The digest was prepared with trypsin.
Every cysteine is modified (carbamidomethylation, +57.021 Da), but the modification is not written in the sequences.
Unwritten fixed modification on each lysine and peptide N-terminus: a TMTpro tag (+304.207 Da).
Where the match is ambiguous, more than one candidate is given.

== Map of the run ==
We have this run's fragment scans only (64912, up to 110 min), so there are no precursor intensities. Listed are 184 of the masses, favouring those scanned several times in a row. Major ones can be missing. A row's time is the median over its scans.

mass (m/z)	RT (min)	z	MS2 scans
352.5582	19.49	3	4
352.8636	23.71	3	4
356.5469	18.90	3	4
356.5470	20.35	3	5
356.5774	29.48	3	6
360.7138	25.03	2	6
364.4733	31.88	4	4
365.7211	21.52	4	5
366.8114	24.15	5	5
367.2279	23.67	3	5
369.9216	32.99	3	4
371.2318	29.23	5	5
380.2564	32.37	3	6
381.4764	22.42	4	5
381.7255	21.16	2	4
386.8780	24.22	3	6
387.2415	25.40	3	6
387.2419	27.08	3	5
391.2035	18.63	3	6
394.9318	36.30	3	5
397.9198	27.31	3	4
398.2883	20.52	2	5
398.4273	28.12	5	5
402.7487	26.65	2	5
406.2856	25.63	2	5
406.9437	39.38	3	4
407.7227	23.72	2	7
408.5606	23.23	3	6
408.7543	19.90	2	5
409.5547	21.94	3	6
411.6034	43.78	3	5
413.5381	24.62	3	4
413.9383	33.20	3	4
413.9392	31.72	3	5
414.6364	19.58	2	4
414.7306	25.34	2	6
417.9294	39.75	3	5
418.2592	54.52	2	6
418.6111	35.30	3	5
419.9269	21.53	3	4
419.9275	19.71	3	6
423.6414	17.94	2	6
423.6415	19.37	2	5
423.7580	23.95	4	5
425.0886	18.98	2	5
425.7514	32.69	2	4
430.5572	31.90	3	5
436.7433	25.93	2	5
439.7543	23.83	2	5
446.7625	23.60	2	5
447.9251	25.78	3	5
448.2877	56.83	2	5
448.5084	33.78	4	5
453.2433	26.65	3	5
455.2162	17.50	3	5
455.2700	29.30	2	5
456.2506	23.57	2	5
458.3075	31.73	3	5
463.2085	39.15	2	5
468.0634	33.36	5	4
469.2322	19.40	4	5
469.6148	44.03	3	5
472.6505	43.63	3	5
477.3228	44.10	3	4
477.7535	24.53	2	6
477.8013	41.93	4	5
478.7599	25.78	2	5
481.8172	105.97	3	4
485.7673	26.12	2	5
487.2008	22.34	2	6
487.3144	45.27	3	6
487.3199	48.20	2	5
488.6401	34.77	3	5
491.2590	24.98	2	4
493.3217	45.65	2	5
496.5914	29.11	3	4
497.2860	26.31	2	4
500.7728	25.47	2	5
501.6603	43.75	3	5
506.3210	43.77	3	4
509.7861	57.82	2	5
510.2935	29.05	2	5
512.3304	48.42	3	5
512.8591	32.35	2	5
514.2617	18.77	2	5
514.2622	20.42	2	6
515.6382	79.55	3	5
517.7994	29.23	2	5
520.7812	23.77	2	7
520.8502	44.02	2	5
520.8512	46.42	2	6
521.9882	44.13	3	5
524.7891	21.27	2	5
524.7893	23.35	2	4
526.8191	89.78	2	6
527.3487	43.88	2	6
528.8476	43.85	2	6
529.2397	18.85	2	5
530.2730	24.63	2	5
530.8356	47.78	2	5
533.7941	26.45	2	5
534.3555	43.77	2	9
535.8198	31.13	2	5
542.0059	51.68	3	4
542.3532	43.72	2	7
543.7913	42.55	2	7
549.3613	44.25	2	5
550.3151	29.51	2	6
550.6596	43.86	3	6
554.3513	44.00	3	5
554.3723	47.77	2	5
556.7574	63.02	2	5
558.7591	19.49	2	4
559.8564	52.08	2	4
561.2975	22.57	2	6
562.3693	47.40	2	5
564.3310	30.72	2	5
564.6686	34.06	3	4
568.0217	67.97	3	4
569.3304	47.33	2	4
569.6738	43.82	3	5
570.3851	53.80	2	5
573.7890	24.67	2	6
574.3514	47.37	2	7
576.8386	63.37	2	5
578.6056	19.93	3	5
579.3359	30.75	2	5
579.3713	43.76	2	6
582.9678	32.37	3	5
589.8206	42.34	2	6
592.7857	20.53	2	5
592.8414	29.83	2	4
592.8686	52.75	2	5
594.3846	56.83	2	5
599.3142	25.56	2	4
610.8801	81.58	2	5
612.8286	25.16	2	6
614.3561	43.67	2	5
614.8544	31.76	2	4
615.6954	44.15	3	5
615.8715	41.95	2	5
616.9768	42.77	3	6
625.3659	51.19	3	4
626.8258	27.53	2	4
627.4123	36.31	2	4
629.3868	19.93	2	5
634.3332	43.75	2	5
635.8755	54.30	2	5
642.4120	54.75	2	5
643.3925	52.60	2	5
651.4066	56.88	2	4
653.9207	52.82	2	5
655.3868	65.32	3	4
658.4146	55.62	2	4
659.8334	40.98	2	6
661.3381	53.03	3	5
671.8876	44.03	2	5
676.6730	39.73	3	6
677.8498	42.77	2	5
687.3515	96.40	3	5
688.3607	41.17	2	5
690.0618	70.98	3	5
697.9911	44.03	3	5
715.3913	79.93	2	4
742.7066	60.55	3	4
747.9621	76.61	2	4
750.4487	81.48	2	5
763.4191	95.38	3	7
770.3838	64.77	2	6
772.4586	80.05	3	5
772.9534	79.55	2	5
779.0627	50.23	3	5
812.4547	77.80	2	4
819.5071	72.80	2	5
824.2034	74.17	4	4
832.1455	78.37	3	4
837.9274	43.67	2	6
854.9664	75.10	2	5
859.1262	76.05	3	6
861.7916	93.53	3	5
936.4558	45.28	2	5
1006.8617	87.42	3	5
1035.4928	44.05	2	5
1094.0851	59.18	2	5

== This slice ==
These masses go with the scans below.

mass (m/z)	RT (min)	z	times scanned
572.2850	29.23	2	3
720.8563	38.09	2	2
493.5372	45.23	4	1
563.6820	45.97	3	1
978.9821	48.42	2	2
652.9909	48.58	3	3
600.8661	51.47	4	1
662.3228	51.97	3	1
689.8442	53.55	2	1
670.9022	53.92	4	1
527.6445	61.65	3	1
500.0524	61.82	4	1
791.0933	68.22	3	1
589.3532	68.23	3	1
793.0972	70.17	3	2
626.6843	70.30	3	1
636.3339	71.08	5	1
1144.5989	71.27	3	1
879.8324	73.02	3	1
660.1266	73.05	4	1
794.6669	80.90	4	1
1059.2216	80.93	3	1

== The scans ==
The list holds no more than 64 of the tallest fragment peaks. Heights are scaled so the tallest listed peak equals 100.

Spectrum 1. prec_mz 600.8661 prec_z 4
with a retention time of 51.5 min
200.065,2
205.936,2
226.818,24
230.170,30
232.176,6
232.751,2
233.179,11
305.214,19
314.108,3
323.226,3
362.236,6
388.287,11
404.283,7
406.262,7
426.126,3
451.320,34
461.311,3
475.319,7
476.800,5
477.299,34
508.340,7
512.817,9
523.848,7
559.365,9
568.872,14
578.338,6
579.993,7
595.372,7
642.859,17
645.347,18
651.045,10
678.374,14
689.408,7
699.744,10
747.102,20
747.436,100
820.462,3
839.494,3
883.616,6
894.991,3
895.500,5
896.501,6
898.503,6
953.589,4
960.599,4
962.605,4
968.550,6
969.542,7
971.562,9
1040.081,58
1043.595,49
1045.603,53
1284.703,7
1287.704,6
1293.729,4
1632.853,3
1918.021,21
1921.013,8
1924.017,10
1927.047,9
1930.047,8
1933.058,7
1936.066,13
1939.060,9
Rank 1: not identified

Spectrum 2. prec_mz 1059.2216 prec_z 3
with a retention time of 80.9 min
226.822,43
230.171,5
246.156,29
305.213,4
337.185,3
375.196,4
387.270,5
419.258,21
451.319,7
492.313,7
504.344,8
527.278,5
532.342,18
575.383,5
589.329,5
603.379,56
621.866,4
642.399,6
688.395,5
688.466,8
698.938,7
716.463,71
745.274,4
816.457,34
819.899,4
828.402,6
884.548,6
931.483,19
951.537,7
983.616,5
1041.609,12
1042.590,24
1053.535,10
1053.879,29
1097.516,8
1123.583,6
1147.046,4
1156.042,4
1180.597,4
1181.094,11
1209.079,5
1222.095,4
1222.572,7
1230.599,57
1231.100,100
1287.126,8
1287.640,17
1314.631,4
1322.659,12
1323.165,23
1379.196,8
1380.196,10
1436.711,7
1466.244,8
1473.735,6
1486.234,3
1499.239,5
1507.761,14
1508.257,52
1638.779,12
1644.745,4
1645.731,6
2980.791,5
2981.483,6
Rank 1: NLAIPAVSATFMPNNQRDDQVTLEAR
Conf.: 99%
Fragment matches:
- y2, 246.156
- y3, 375.196
- y5, 589.329
- y6, 688.395
- y7, 816.457
- y8, 931.483
- y14²⁺, 828.402
- y22²⁺, 1230.599
- y23²⁺, 1287.126
- y24²⁺, 1322.659
- y25²⁺, 1379.196
- b1, 419.258
- b2, 532.342
- b3, 603.379
- b4, 716.463
- b6, 884.548
- b7, 983.616
- b19²⁺, 1180.597
- y14-NH3, 1638.779
- y14-NH3²⁺, 819.899
- y22-NH3²⁺, 1222.095
- a2, 504.344
- a3, 575.383
- a4, 688.466
- precursor-NH3³⁺, 1053.535
- internal PAVSAT, 527.278
- cleaved tag, 305.213
- b19²⁺ 13C, 1181.094
- y22²⁺ 13C, 1231.100
- y24²⁺ 13C, 1323.165

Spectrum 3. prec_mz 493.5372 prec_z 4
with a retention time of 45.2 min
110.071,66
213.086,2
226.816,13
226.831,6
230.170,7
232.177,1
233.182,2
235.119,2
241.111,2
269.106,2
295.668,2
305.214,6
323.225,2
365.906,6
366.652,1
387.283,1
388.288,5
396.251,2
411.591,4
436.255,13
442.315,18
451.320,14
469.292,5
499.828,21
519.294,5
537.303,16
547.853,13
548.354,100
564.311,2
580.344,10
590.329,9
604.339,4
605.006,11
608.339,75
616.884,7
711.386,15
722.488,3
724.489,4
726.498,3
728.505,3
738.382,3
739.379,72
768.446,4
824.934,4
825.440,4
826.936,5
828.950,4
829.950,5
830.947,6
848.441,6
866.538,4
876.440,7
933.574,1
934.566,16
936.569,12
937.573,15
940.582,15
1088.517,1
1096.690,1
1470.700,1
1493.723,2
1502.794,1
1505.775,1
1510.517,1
Rank 1: MTAMHPDKK
Conf.: 99%
Fragment matches:
- y1, 451.320
- y2²⁺, 442.315
- y3²⁺, 499.828
- y4²⁺, 548.354
- y4³⁺, 365.906
- y5²⁺, 616.884
- y5³⁺, 411.591
- y8²⁺, 768.446
- b1, 436.255
- b2, 537.303
- b3, 608.339
- b4, 739.379
- b5, 876.440
- b7, 1088.517
- b2-H2O, 519.294
- b3-H2O, 590.329
- a3, 580.344
- a4, 711.386
- a5, 848.441
- internal PD, 213.086
- internal HP, 235.119
- internal MH-CO, 241.111
- internal MH, 269.106
- imm. H, 110.071
- cleaved tag, 305.214

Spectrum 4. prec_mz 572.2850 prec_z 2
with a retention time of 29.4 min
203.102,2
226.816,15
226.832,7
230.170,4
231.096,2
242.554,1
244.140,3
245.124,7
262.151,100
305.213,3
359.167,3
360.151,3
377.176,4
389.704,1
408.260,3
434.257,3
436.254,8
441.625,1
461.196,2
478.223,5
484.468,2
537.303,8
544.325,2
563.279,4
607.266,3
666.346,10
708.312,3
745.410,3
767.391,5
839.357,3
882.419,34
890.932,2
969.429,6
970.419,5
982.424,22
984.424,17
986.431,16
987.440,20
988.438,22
Rank 1: MTETN(+0.98)SR
Conf.: 99%
Fragment matches:
- y2, 262.151
- y3, 377.176
- y4, 478.223
- y5, 607.266
- y6, 708.312
- b1, 436.254
- b2, 537.303
- b3, 666.346
- b4, 767.391
- b5, 882.419
- y2-H2O, 244.140
- y2-NH3, 245.124
- y3-H2O, 359.167
- y3-NH3, 360.151
- y4-NH3, 461.196
- a1, 408.260
- precursor-H2O²⁺, 563.279
- internal TE-CO, 203.102
- internal TE, 231.096
- cleaved tag, 305.213

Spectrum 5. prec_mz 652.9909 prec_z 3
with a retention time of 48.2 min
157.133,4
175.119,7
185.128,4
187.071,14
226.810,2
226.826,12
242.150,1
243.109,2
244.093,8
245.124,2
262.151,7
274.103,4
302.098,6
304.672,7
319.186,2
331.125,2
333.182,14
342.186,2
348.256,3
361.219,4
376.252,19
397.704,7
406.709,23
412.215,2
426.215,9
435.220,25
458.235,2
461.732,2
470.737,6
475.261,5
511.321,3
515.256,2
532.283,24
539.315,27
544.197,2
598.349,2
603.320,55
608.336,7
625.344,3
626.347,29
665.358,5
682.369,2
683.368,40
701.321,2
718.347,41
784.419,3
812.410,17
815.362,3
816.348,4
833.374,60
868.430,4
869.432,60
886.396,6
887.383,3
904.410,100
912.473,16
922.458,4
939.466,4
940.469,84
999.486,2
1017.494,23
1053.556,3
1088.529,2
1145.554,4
Rank 1: AYSGEGAIADDAGNVSR
Conf.: 99%
Fragment matches:
- y1, 175.119
- y2, 262.151
- y3, 361.219
- y4, 475.261
- y5, 532.283
- y6, 603.320
- y7, 718.347
- y8, 833.374
- y9, 904.410
- y10, 1017.494
- y11, 1088.529
- y12, 1145.554
- b1, 376.252
- b2, 539.315
- b3, 626.347
- b4, 683.368
- b5, 812.410
- b6, 869.432
- b7, 940.469
- b8, 1053.556
- y2-NH3, 245.124
- y4-NH3, 458.235
- y5-NH3, 515.256
- y7-NH3, 701.321
- y8-H2O, 815.362
- y8-NH3, 816.348
- y9-H2O, 886.396
- y9-NH3, 887.383
- y10-H2O, 999.486
- b3-H2O, 608.336
- b4-H2O, 665.358
- b7-H2O, 922.458
- a1, 348.256
- a2, 511.321
- a3, 598.349
- a5, 784.419
- a7, 912.473
- internal AI-CO, 157.133
- internal AI, 185.128
- internal GE, 187.071
- internal GAI, 242.150
- internal AGN, 243.109
- internal GEG, 244.093
- internal SGE, 274.103
- internal ADD, 302.098
- internal SGEG, 331.125

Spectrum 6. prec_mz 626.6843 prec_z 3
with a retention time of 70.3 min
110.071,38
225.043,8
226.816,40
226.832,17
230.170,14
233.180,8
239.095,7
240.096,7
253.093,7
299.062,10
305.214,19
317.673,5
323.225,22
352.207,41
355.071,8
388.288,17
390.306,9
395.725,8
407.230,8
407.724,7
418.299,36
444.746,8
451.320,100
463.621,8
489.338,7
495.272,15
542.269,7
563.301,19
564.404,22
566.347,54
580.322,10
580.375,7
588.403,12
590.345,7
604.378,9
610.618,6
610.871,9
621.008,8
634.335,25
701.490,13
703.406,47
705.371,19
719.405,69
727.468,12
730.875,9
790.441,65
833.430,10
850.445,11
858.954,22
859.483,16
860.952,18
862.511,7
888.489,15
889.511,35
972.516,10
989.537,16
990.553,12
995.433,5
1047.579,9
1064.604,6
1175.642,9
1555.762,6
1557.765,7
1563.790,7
Rank 1: LWDAVTGQHDK
Conf.: 99%
Fragment matches:
- y1, 451.320
- y2, 566.347
- y3, 703.406
- y3²⁺, 352.207
- y5, 888.489
- y5²⁺, 444.746
- y6, 989.537
- y6²⁺, 495.272
- y8²⁺, 580.322
- y10²⁺, 730.875
- b1, 418.299
- b2, 604.378
- b3, 719.405
- b4, 790.441
- b5, 889.511
- b6, 990.553
- b7, 1047.579
- b8, 1175.642
- y4-H2O²⁺, 407.230
- y4-NH3²⁺, 407.724
- y6-NH3, 972.516
- a1, 390.306
- precursor-NH3³⁺, 621.008
- internal HD, 253.093
- imm. H, 110.071
- cleaved tag, 305.214

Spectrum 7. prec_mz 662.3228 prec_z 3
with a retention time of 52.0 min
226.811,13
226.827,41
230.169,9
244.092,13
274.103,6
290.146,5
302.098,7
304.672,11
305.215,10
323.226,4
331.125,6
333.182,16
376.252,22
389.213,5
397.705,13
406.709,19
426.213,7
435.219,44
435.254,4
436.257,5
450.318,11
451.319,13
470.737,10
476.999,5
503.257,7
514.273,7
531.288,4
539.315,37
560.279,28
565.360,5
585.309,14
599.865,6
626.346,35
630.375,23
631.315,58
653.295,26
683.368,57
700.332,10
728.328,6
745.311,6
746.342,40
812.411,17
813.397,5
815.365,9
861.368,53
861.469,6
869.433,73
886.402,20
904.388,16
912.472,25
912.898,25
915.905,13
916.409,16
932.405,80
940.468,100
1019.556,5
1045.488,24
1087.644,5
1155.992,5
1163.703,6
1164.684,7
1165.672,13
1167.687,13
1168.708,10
Compared with scan 5, the neutral mass is about 28.00 Da heavier. The peaks in common include that scan's b1, b2, b3, b4, b5, b6 and b7. Shifted by that mass: scan 5's y2 to 290.146, y3 to 389.213, y4 to 503.257, y5 to 560.279, y6 to 631.315.
Rank 1: AYSGEGAIADDAGNVS(+27.99)R
Conf.: 85%
Fragment matches:
- y2, 290.146
- y3, 389.213
- y4, 503.257
- y5, 560.279
- y6, 631.315
- y7, 746.342
- y8, 861.368
- y9, 932.405
- y10, 1045.488
- b1, 376.252
- b2, 539.315
- b3, 626.346
- b4, 683.368
- b5, 812.411
- b6, 869.433
- b7, 940.468
- y7-H2O, 728.328
- a7, 912.472
- internal GEG, 244.092
- internal SGE, 274.103
- internal ADD, 302.098
- internal SGEG, 331.125
- cleaved tag, 305.215

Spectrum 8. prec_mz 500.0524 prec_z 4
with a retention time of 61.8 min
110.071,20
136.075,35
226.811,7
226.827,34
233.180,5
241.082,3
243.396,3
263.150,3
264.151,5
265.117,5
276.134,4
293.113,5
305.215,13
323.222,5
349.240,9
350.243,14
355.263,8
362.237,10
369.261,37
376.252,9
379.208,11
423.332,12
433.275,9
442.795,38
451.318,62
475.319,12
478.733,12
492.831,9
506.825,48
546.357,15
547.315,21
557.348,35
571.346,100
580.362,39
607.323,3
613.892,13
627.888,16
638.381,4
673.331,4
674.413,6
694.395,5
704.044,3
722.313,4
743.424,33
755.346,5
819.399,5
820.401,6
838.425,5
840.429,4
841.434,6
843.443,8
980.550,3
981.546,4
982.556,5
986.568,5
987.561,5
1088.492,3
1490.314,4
Rank 1: KFQEIYEK
Conf.: 99%
Fragment matches:
- y1, 451.318
- y2, 580.362
- y3, 743.424
- b1²⁺, 369.261
- b2²⁺, 442.795
- b3²⁺, 506.825
- b4²⁺, 571.346
- b5²⁺, 627.888
- internal YE-CO, 265.117
- internal FQ, 276.134
- internal YE, 293.113
- imm. Y, 136.075
- cleaved tag, 305.215

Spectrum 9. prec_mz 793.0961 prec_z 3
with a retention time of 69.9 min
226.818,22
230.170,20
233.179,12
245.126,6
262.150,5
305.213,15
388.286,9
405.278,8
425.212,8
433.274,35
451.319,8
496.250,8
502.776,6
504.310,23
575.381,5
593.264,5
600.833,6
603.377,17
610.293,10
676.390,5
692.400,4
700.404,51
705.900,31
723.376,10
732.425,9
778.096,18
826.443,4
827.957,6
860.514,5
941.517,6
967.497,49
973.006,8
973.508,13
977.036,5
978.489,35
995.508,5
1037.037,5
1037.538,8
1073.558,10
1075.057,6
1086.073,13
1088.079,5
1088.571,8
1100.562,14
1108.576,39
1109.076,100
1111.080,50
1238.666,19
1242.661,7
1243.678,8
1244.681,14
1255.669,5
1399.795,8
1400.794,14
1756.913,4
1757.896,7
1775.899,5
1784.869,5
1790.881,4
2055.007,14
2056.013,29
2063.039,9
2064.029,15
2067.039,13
Rank 1: QAVT(+27.99)MDKPFLNAYSR
Conf.: 90%
Fragment matches:
- y2, 262.150
- y3, 425.212
- y4, 496.250
- y5, 610.293
- y6, 723.376
- y8, 967.497
- y9, 1399.795
- y9²⁺, 700.404
- y14²⁺, 973.006
- b1, 433.274
- b2, 504.310
- b3, 603.377
- b4, 732.425
- b6, 978.489
- b7²⁺, 705.900
- b9²⁺, 827.957
- b11²⁺, 941.517
- b12²⁺, 977.036
- y2-NH3, 245.126
- y5-NH3, 593.264
- y12-H2O, 1756.913
- y12-NH3, 1757.896
- a1, 405.278
- a3, 575.381
- cleaved tag, 305.213
- y14²⁺ 13C, 973.508
- y9 13C, 1400.794

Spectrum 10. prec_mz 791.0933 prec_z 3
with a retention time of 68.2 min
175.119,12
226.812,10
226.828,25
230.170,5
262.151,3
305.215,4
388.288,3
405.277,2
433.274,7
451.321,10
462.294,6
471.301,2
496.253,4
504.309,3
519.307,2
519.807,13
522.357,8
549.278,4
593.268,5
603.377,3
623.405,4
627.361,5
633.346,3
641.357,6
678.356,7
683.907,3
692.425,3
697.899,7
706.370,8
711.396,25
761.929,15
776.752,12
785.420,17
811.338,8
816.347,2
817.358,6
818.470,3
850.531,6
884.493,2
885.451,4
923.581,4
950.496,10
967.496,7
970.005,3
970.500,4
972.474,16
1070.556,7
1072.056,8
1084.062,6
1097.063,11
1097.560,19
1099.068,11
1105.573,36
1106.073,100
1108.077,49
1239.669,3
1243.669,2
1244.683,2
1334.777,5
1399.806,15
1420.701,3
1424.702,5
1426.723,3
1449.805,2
Against scan 9, this peptide measures about 6.01 Da lighter. The peaks in common include that scan's b1, b2, b3, y2, y4, y8 and y9. Shifted by that mass, divided by the ion's charge: scan 9's b6 to 972.474, y14²⁺ to 970.005.
Rank 1: QAVTMDKPFLNAYSR with a sodium ion in place of a proton (+21.982 Da); the site is not settled
Conf.: 90%
Fragment matches:
- y1, 175.119
- y2, 262.151
- y4, 496.253
- y8, 967.496
- y9, 1399.806
- y14²⁺, 970.005
- b1, 433.274
- b2, 504.309
- b3, 603.377
- b6, 972.474
- b14²⁺, 1099.068
- y5-NH3, 593.268
- a1, 405.277
- precursor-NH3³⁺, 785.420
- cleaved tag, 305.215
- y14²⁺ 13C, 970.500

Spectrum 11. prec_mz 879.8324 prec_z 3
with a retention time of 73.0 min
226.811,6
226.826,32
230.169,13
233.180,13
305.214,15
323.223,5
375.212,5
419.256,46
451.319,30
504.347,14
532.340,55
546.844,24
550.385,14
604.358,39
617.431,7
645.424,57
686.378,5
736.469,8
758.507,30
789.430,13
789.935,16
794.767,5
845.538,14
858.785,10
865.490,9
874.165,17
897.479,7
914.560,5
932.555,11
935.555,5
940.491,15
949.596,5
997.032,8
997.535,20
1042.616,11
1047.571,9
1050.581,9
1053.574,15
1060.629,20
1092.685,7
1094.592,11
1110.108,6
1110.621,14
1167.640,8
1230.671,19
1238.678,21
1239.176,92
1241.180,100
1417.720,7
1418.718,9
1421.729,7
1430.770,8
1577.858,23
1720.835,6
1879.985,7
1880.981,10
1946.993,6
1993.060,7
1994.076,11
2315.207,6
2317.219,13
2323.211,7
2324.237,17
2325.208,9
Rank 1: NIILSSQPGTDDRVTWVK
Conf.: 99%
Fragment matches:
- y1, 451.319
- y2, 550.385
- y3, 736.469
- y6, 1092.685
- y6²⁺, 546.844
- y7²⁺, 604.358
- y11, 1577.858
- y11²⁺, 789.430
- y14, 1879.985
- y14²⁺, 940.491
- y15, 1993.060
- y15²⁺, 997.032
- y16²⁺, 1053.574
- y17²⁺, 1110.108
- b1, 419.256
- b2, 532.340
- b3, 645.424
- b4, 758.507
- b5, 845.538
- b7, 1060.629
- b11, 1430.770
- b6-H2O, 914.560
- b7-H2O, 1042.616
- a2, 504.347
- a3, 617.431
- precursor-NH3³⁺, 874.165
- cleaved tag, 305.214
- y11²⁺ 13C, 789.935
- y14 13C, 1880.981
- y15 13C, 1994.076

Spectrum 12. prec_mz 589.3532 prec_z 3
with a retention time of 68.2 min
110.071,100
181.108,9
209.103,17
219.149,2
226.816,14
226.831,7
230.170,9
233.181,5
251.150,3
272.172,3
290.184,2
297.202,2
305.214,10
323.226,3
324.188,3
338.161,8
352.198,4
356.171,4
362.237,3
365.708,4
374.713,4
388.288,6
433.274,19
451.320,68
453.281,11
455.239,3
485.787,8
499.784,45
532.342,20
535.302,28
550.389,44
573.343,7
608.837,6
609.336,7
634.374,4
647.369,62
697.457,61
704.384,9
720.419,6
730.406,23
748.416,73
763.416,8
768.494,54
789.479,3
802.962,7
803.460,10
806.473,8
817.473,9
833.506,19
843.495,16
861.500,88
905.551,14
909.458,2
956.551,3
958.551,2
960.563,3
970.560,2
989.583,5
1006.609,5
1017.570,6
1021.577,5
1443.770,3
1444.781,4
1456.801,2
Rank 1: GAVDTLHAFVK
Conf.: 99%
Fragment matches:
- y1, 451.320
- y2, 550.389
- y3, 697.457
- y4, 768.494
- y5, 905.551
- y5²⁺, 453.281
- b1, 362.237
- b2, 433.274
- b3, 532.342
- b4, 647.369
- b5, 748.416
- b6, 861.500
- b7²⁺, 499.784
- b8²⁺, 535.302
- b9²⁺, 608.837
- b5-H2O, 730.406
- b6-H2O, 843.495
- a5, 720.419
- a6, 833.506
- internal HA-CO, 181.108
- internal HA, 209.103
- internal LH, 251.150
- internal TLH, 352.198
- internal HAF, 356.171
- internal HAFV, 455.239
- imm. H, 110.071
- cleaved tag, 305.214
- b9²⁺ 13C, 609.336

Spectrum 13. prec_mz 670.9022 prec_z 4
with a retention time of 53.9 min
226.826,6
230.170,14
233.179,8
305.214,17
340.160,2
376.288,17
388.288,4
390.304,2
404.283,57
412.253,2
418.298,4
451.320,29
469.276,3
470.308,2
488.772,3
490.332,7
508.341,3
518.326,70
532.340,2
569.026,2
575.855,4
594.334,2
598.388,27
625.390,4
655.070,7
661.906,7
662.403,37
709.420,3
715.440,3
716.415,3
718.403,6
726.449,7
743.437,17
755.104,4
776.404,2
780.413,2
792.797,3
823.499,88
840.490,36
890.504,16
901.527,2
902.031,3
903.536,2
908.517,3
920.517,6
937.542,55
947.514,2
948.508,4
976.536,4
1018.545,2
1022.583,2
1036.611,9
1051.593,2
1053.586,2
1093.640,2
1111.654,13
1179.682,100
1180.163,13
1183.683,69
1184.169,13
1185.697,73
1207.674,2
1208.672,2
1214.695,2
Rank 1: INADKVVVTRPGGEQGK
Conf.: 90%
Fragment matches:
- y1, 451.320
- y2, 508.341
- y7, 976.536
- y7²⁺, 488.772
- y11²⁺, 716.415
- y13³⁺, 655.070
- y16³⁺, 755.104
- b1, 418.298
- b2, 532.340
- b4, 718.403
- b5²⁺, 575.855
- b6²⁺, 625.390
- b10³⁺, 569.026
- y2-H2O, 490.332
- a1, 390.304
- cleaved tag, 305.214

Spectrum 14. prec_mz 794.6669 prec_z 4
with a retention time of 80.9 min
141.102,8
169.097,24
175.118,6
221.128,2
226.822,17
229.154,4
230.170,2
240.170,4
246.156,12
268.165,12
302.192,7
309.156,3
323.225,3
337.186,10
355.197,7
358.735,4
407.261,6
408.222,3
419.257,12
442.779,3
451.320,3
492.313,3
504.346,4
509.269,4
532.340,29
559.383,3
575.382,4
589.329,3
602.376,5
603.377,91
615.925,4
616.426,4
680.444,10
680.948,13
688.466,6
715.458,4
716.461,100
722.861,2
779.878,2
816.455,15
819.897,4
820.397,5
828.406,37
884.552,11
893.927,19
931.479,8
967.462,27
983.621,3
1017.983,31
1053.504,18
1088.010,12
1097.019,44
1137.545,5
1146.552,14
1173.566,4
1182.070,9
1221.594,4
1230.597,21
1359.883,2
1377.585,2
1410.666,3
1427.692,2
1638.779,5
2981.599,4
The same neutral mass as scan 2, in a different charge state and at about the same time. Shared peaks include scan 2's b6, b7, y2, y5, y7, y8, y14²⁺ and y22²⁺.
Rank 1: NLAIPAVSATFMPNNQRDDQVTLEAR
Conf.: 99%
Fragment matches:
- y1, 175.118
- y2, 246.156
- y5, 589.329
- y7, 816.455
- y8, 931.479
- y12²⁺, 722.861
- y13²⁺, 779.878
- y14²⁺, 828.406
- y15²⁺, 893.927
- y16²⁺, 967.462
- y17²⁺, 1017.983
- y18²⁺, 1053.504
- y19²⁺, 1097.019
- y20²⁺, 1146.552
- y21²⁺, 1182.070
- y22²⁺, 1230.597
- b1, 419.257
- b2, 532.340
- b3, 603.377
- b4, 716.461
- b6, 884.552
- b7, 983.621
- y12-NH3, 1427.692
- y14-NH3, 1638.779
- y14-NH3²⁺, 819.897
- y19-H2O²⁺, 1088.010
- y20-H2O²⁺, 1137.545
- y21-NH3²⁺, 1173.566
- y22-H2O²⁺, 1221.594
- a2, 504.346
- a3, 575.382
- a4, 688.466
- internal PA-CO, 141.102
- internal PA, 169.097
- internal PAV, 268.165
- internal PAVS, 355.197
- y14-NH3²⁺ 13C, 820.397

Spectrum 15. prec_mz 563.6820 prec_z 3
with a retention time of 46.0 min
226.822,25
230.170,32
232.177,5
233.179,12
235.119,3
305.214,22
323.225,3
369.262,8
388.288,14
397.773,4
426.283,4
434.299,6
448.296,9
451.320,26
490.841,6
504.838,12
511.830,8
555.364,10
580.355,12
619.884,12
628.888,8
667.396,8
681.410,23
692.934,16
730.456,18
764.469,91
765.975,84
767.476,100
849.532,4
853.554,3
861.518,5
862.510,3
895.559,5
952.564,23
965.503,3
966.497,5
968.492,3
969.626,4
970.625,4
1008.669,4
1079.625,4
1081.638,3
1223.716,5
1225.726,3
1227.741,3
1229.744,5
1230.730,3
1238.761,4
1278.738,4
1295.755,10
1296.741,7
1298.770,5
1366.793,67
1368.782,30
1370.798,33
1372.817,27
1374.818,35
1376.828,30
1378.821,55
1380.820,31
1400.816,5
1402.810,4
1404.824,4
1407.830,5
Rank 1: GKDLSEK
Conf.: 45%
Fragment matches:
- y1, 451.320
- y3, 667.396
- b2²⁺, 397.773
- b4²⁺, 511.830
- cleaved tag, 305.214
Apparently also in the isolation window: KGTLTEK (3+), giving y3 681.410, y6 952.564, b4 1008.669, b6 1238.761

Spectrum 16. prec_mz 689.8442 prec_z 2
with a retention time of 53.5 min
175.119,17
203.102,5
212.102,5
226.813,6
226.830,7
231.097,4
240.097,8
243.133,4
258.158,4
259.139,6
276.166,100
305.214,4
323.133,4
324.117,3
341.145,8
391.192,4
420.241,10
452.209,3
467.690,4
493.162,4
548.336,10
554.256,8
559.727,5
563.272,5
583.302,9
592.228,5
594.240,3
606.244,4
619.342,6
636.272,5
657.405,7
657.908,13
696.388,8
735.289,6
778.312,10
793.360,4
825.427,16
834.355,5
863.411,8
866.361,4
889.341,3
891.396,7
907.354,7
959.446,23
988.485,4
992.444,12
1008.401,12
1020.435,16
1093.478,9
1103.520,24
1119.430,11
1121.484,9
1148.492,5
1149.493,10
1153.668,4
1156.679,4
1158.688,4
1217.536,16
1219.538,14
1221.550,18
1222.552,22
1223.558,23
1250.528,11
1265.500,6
Rank 1: DYLEYDTR
Conf.: 99%
Fragment matches:
- y1, 175.119
- y2, 276.166
- y3, 391.192
- y4, 554.256
- y7, 959.446
- b1, 420.241
- b2, 583.302
- b3, 696.388
- b4, 825.427
- b5, 988.485
- b6, 1103.520
- y2-H2O, 258.158
- y2-NH3, 259.139
- cleaved tag, 305.214

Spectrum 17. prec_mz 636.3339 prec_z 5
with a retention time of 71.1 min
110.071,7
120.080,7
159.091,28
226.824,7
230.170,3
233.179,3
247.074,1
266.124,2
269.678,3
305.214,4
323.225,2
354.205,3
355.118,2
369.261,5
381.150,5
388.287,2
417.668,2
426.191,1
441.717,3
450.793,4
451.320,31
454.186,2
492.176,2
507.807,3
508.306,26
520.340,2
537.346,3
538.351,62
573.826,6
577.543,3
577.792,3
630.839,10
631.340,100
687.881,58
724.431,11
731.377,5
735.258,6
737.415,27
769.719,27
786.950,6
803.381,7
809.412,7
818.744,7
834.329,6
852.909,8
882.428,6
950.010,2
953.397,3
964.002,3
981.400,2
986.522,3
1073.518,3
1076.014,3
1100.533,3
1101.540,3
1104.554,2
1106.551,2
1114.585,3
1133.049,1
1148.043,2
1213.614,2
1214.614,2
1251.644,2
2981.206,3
Rank 1: KYDMDLVVCGHHQDFWSK
Conf.: 99%
Fragment matches:
- y1, 451.320
- y2, 538.351
- y2²⁺, 269.678
- y3, 724.431
- y5, 986.522
- y6, 1114.585
- y7, 1251.644
- y10²⁺, 803.381
- y11²⁺, 852.909
- b1²⁺, 369.261
- b2²⁺, 450.793
- b3²⁺, 508.306
- b4²⁺, 573.826
- b5²⁺, 631.340
- b6²⁺, 687.881
- b7²⁺, 737.415
- b8²⁺, 786.950
- b11²⁺, 964.002
- b13³⁺, 731.377
- b14³⁺, 769.719
- b15³⁺, 818.744
- y2-H2O, 520.340
- y3-NH3²⁺, 354.205
- y15-NH3²⁺, 1073.518
- internal DM, 247.074
- internal HQ, 266.124
- internal CGH, 355.118
- internal HQD, 381.150
- internal VCGH, 454.186
- internal CGHH, 492.176
- imm. H, 110.071
- imm. F, 120.080
- imm. W, 159.091
- cleaved tag, 305.214

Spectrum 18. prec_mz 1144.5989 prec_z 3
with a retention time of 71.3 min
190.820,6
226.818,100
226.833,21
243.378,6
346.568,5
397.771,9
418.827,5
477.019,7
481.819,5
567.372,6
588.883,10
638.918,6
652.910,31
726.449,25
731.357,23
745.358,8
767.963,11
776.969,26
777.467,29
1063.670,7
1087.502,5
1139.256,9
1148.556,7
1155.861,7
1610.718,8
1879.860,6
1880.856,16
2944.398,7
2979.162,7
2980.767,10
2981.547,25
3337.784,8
Rank 1: GKPATLQFTPTANSFDTTVDFQGSHR
Conf.: 90%
Fragment matches:
- y6, 731.357
- y14, 1610.718
- y17, 1879.860
- b2²⁺, 397.771
- b4²⁺, 481.819
- b5, 1063.670
- b6²⁺, 588.883
- b7²⁺, 652.910
- b8²⁺, 726.449
- b9²⁺, 776.969
- b9-H2O²⁺, 767.963
- b9²⁺ 13C, 777.467

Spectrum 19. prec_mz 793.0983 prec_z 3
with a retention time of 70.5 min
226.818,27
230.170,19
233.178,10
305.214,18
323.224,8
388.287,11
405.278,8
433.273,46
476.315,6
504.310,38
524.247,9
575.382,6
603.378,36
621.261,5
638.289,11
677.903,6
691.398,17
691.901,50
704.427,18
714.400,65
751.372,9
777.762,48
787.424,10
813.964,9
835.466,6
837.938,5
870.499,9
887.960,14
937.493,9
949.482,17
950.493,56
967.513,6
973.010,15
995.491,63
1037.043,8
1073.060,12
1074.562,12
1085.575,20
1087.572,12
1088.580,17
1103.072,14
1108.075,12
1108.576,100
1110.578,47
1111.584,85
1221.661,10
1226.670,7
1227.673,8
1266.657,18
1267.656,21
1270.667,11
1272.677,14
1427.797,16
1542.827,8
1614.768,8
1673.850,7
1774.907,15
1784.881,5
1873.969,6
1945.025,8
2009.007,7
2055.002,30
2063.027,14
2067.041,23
Same precursor as scan 9. A modification may sit on another residue here, which would move the fragments between the two sites. Shared peaks include that scan's b1, b2, b3 and y14²⁺.
Rank 1: QAVTMDKPFLNAYS(+27.99)R
Conf.: 85%
Fragment matches:
- y4, 524.247
- y5, 638.289
- y6, 751.372
- y8, 995.491
- y9, 1427.797
- y9²⁺, 714.400
- y10, 1542.827
- y11, 1673.850
- y12, 1774.907
- y12²⁺, 887.960
- y13, 1873.969
- y13²⁺, 937.493
- y14, 1945.025
- y14²⁺, 973.010
- b1, 433.273
- b2, 504.310
- b3, 603.378
- b4, 704.427
- b5, 835.466
- b6, 950.493
- b7²⁺, 691.901
- b9²⁺, 813.964
- b10²⁺, 870.499
- y5-NH3, 621.261
- a1, 405.278
- a2, 476.315
- a3, 575.382
- precursor-NH3³⁺, 787.424
- cleaved tag, 305.214

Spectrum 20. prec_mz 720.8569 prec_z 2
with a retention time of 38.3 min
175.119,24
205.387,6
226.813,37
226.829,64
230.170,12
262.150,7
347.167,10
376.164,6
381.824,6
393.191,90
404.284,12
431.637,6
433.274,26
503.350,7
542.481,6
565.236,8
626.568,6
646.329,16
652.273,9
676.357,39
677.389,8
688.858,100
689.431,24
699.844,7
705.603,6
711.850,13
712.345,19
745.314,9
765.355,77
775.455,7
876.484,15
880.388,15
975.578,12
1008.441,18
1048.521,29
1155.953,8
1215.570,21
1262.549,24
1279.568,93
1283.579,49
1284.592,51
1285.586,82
Rank 1: QQDLSGDMSR
Conf.: 99%
Fragment matches:
- y1, 175.119
- y2, 262.150
- y3, 393.191
- y5, 565.236
- y6, 652.273
- y7, 765.355
- y8, 880.388
- y9, 1008.441
- b1, 433.274
- b3, 676.357
- b7, 1048.521
- y3-NH3, 376.164
- precursor-H2O²⁺, 711.850
- precursor-NH3²⁺, 712.345

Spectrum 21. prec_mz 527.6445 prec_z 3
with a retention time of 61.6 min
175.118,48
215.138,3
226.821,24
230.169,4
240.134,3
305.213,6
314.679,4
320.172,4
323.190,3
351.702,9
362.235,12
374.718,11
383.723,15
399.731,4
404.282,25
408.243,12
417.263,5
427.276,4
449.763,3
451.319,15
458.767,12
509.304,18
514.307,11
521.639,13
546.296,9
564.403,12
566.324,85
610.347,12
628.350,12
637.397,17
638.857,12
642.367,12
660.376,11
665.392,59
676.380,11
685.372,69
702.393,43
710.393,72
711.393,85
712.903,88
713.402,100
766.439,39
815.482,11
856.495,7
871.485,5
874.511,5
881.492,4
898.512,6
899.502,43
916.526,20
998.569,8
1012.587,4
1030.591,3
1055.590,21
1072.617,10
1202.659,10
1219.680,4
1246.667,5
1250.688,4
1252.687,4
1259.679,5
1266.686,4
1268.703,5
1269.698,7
Rank 1: GFGVTLGNSLRR
Conf.: 99%
Fragment matches:
- y1, 175.118
- y5²⁺, 323.190
- y6, 702.393
- y6²⁺, 351.702
- y7, 815.482
- y7²⁺, 408.243
- y8, 916.526
- y8²⁺, 458.767
- y10, 1072.617
- y11, 1219.680
- y11²⁺, 610.347
- b1, 362.235
- b2, 509.304
- b3, 566.324
- b4, 665.392
- b5, 766.439
- y3-NH3, 427.276
- y4-NH3, 514.307
- y5-NH3, 628.350
- y5-NH3²⁺, 314.679
- y6-NH3, 685.372
- y7-NH3²⁺, 399.731
- y8-H2O, 898.512
- y8-NH3, 899.502
- y8-H2O²⁺, 449.763
- y9-NH3, 998.569
- y10-NH3, 1055.590
- y11-NH3, 1202.659
- a4, 637.397
- precursor-H2O³⁺, 521.639
- internal TL, 215.138
- cleaved tag, 305.213

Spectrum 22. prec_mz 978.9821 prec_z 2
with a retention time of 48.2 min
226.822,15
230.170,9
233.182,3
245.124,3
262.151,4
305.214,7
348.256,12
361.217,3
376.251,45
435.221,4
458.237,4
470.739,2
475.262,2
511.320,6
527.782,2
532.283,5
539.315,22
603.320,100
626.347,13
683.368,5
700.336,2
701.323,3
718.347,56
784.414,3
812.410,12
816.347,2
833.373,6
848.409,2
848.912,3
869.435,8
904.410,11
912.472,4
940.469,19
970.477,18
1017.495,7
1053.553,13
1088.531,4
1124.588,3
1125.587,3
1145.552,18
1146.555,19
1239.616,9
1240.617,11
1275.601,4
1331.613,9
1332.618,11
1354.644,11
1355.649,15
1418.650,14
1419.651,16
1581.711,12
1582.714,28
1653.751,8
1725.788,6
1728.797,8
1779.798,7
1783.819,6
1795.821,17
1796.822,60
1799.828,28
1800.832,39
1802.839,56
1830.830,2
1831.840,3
The same neutral mass as scan 5, in a different charge state and at about the same time. Recurring here: scan 5's y5, y6, y7, y8, y9, y10, y11 and y12.
Rank 1: AYSGEGAIADDAGNVSR
Conf.: 99%
Fragment matches:
- y2, 262.151
- y3, 361.217
- y4, 475.262
- y5, 532.283
- y6, 603.320
- y7, 718.347
- y8, 833.373
- y9, 904.410
- y10, 1017.495
- y11, 1088.531
- y12, 1145.552
- y14, 1331.613
- y15, 1418.650
- y16, 1581.711
- b1, 376.251
- b2, 539.315
- b3, 626.347
- b4, 683.368
- b5, 812.410
- b6, 869.435
- b7, 940.469
- b8, 1053.553
- b9, 1124.588
- b10, 1239.616
- b11, 1354.644
- y2-NH3, 245.124
- y4-NH3, 458.237
- y7-H2O, 700.336
- y7-NH3, 701.323
- y8-NH3, 816.347
- a1, 348.256
- a2, 511.320
- a5, 784.414
- a7, 912.472
- precursor-NH3²⁺, 970.477
- cleaved tag, 305.214
- b9 13C, 1125.587
- y12 13C, 1146.555
- b10 13C, 1240.617
- y14 13C, 1332.618
- b11 13C, 1355.649
- y15 13C, 1419.651

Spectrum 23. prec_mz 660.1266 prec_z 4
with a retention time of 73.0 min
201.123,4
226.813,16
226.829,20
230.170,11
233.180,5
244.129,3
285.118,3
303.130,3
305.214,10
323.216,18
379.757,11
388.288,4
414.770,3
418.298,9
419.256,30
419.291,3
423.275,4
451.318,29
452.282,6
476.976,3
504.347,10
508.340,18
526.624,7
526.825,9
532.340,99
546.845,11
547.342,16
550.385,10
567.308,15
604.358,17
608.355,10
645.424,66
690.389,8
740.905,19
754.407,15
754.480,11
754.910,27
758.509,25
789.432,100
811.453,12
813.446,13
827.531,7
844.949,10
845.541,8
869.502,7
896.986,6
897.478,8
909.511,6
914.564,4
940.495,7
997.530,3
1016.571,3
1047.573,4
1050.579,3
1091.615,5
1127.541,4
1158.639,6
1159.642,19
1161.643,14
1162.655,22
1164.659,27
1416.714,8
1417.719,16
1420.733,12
The same neutral mass as scan 11, at another charge and at about the same time. Shared peaks include scan 11's b4, b5, y1, y2, y6²⁺, y7²⁺, y11²⁺ and y14²⁺.
Rank 1: NIILSSQPGTDDRVTWVK
Conf.: 99%
Fragment matches:
- y1, 451.318
- y2, 550.385
- y6²⁺, 546.845
- y7²⁺, 604.358
- y10²⁺, 740.905
- y11²⁺, 789.432
- y11³⁺, 526.624
- y14²⁺, 940.495
- b1, 419.256
- b2, 532.340
- b3, 645.424
- b4, 758.509
- b5, 845.541
- y12-NH3²⁺, 844.949
- b5-H2O, 827.531
- b6-H2O, 914.564
- a2, 504.347
- internal LS, 201.123
- internal SSQ-H2O, 285.118
- internal SSQ, 303.130
- cleaved tag, 305.214

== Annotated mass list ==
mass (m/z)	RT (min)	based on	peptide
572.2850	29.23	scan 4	MTETN(+0.98)SR
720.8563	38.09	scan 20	QQDLSGDMSR
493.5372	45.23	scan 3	MTAMHPDKK
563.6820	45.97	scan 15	GKDLSEK (only a guess)
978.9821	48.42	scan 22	AYSGEGAIADDAGNVSR
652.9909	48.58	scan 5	AYSGEGAIADDAGNVSR
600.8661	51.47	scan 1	unknown
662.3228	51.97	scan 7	AYSGEGAIADDAGNVS(+27.99)R
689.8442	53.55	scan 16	DYLEYDTR
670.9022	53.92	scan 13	INADKVVVTRPGGEQGK
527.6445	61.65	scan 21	GFGVTLGNSLRR
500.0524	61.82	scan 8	KFQEIYEK
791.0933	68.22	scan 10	QAVTMDKPFLNAYSR with a sodium ion in place of a proton (+21.982 Da); the site is not settled
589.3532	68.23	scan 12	GAVDTLHAFVK
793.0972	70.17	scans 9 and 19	QAVT(+27.99)MDKPFLNAYSR
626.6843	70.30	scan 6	LWDAVTGQHDK
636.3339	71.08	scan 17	KYDMDLVVCGHHQDFWSK
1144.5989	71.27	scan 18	GKPATLQFTPTANSFDTTVDFQGSHR
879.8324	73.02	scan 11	NIILSSQPGTDDRVTWVK
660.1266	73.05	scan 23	NIILSSQPGTDDRVTWVK
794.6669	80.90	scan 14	NLAIPAVSATFMPNNQRDDQVTLEAR
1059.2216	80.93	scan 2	NLAIPAVSATFMPNNQRDDQVTLEAR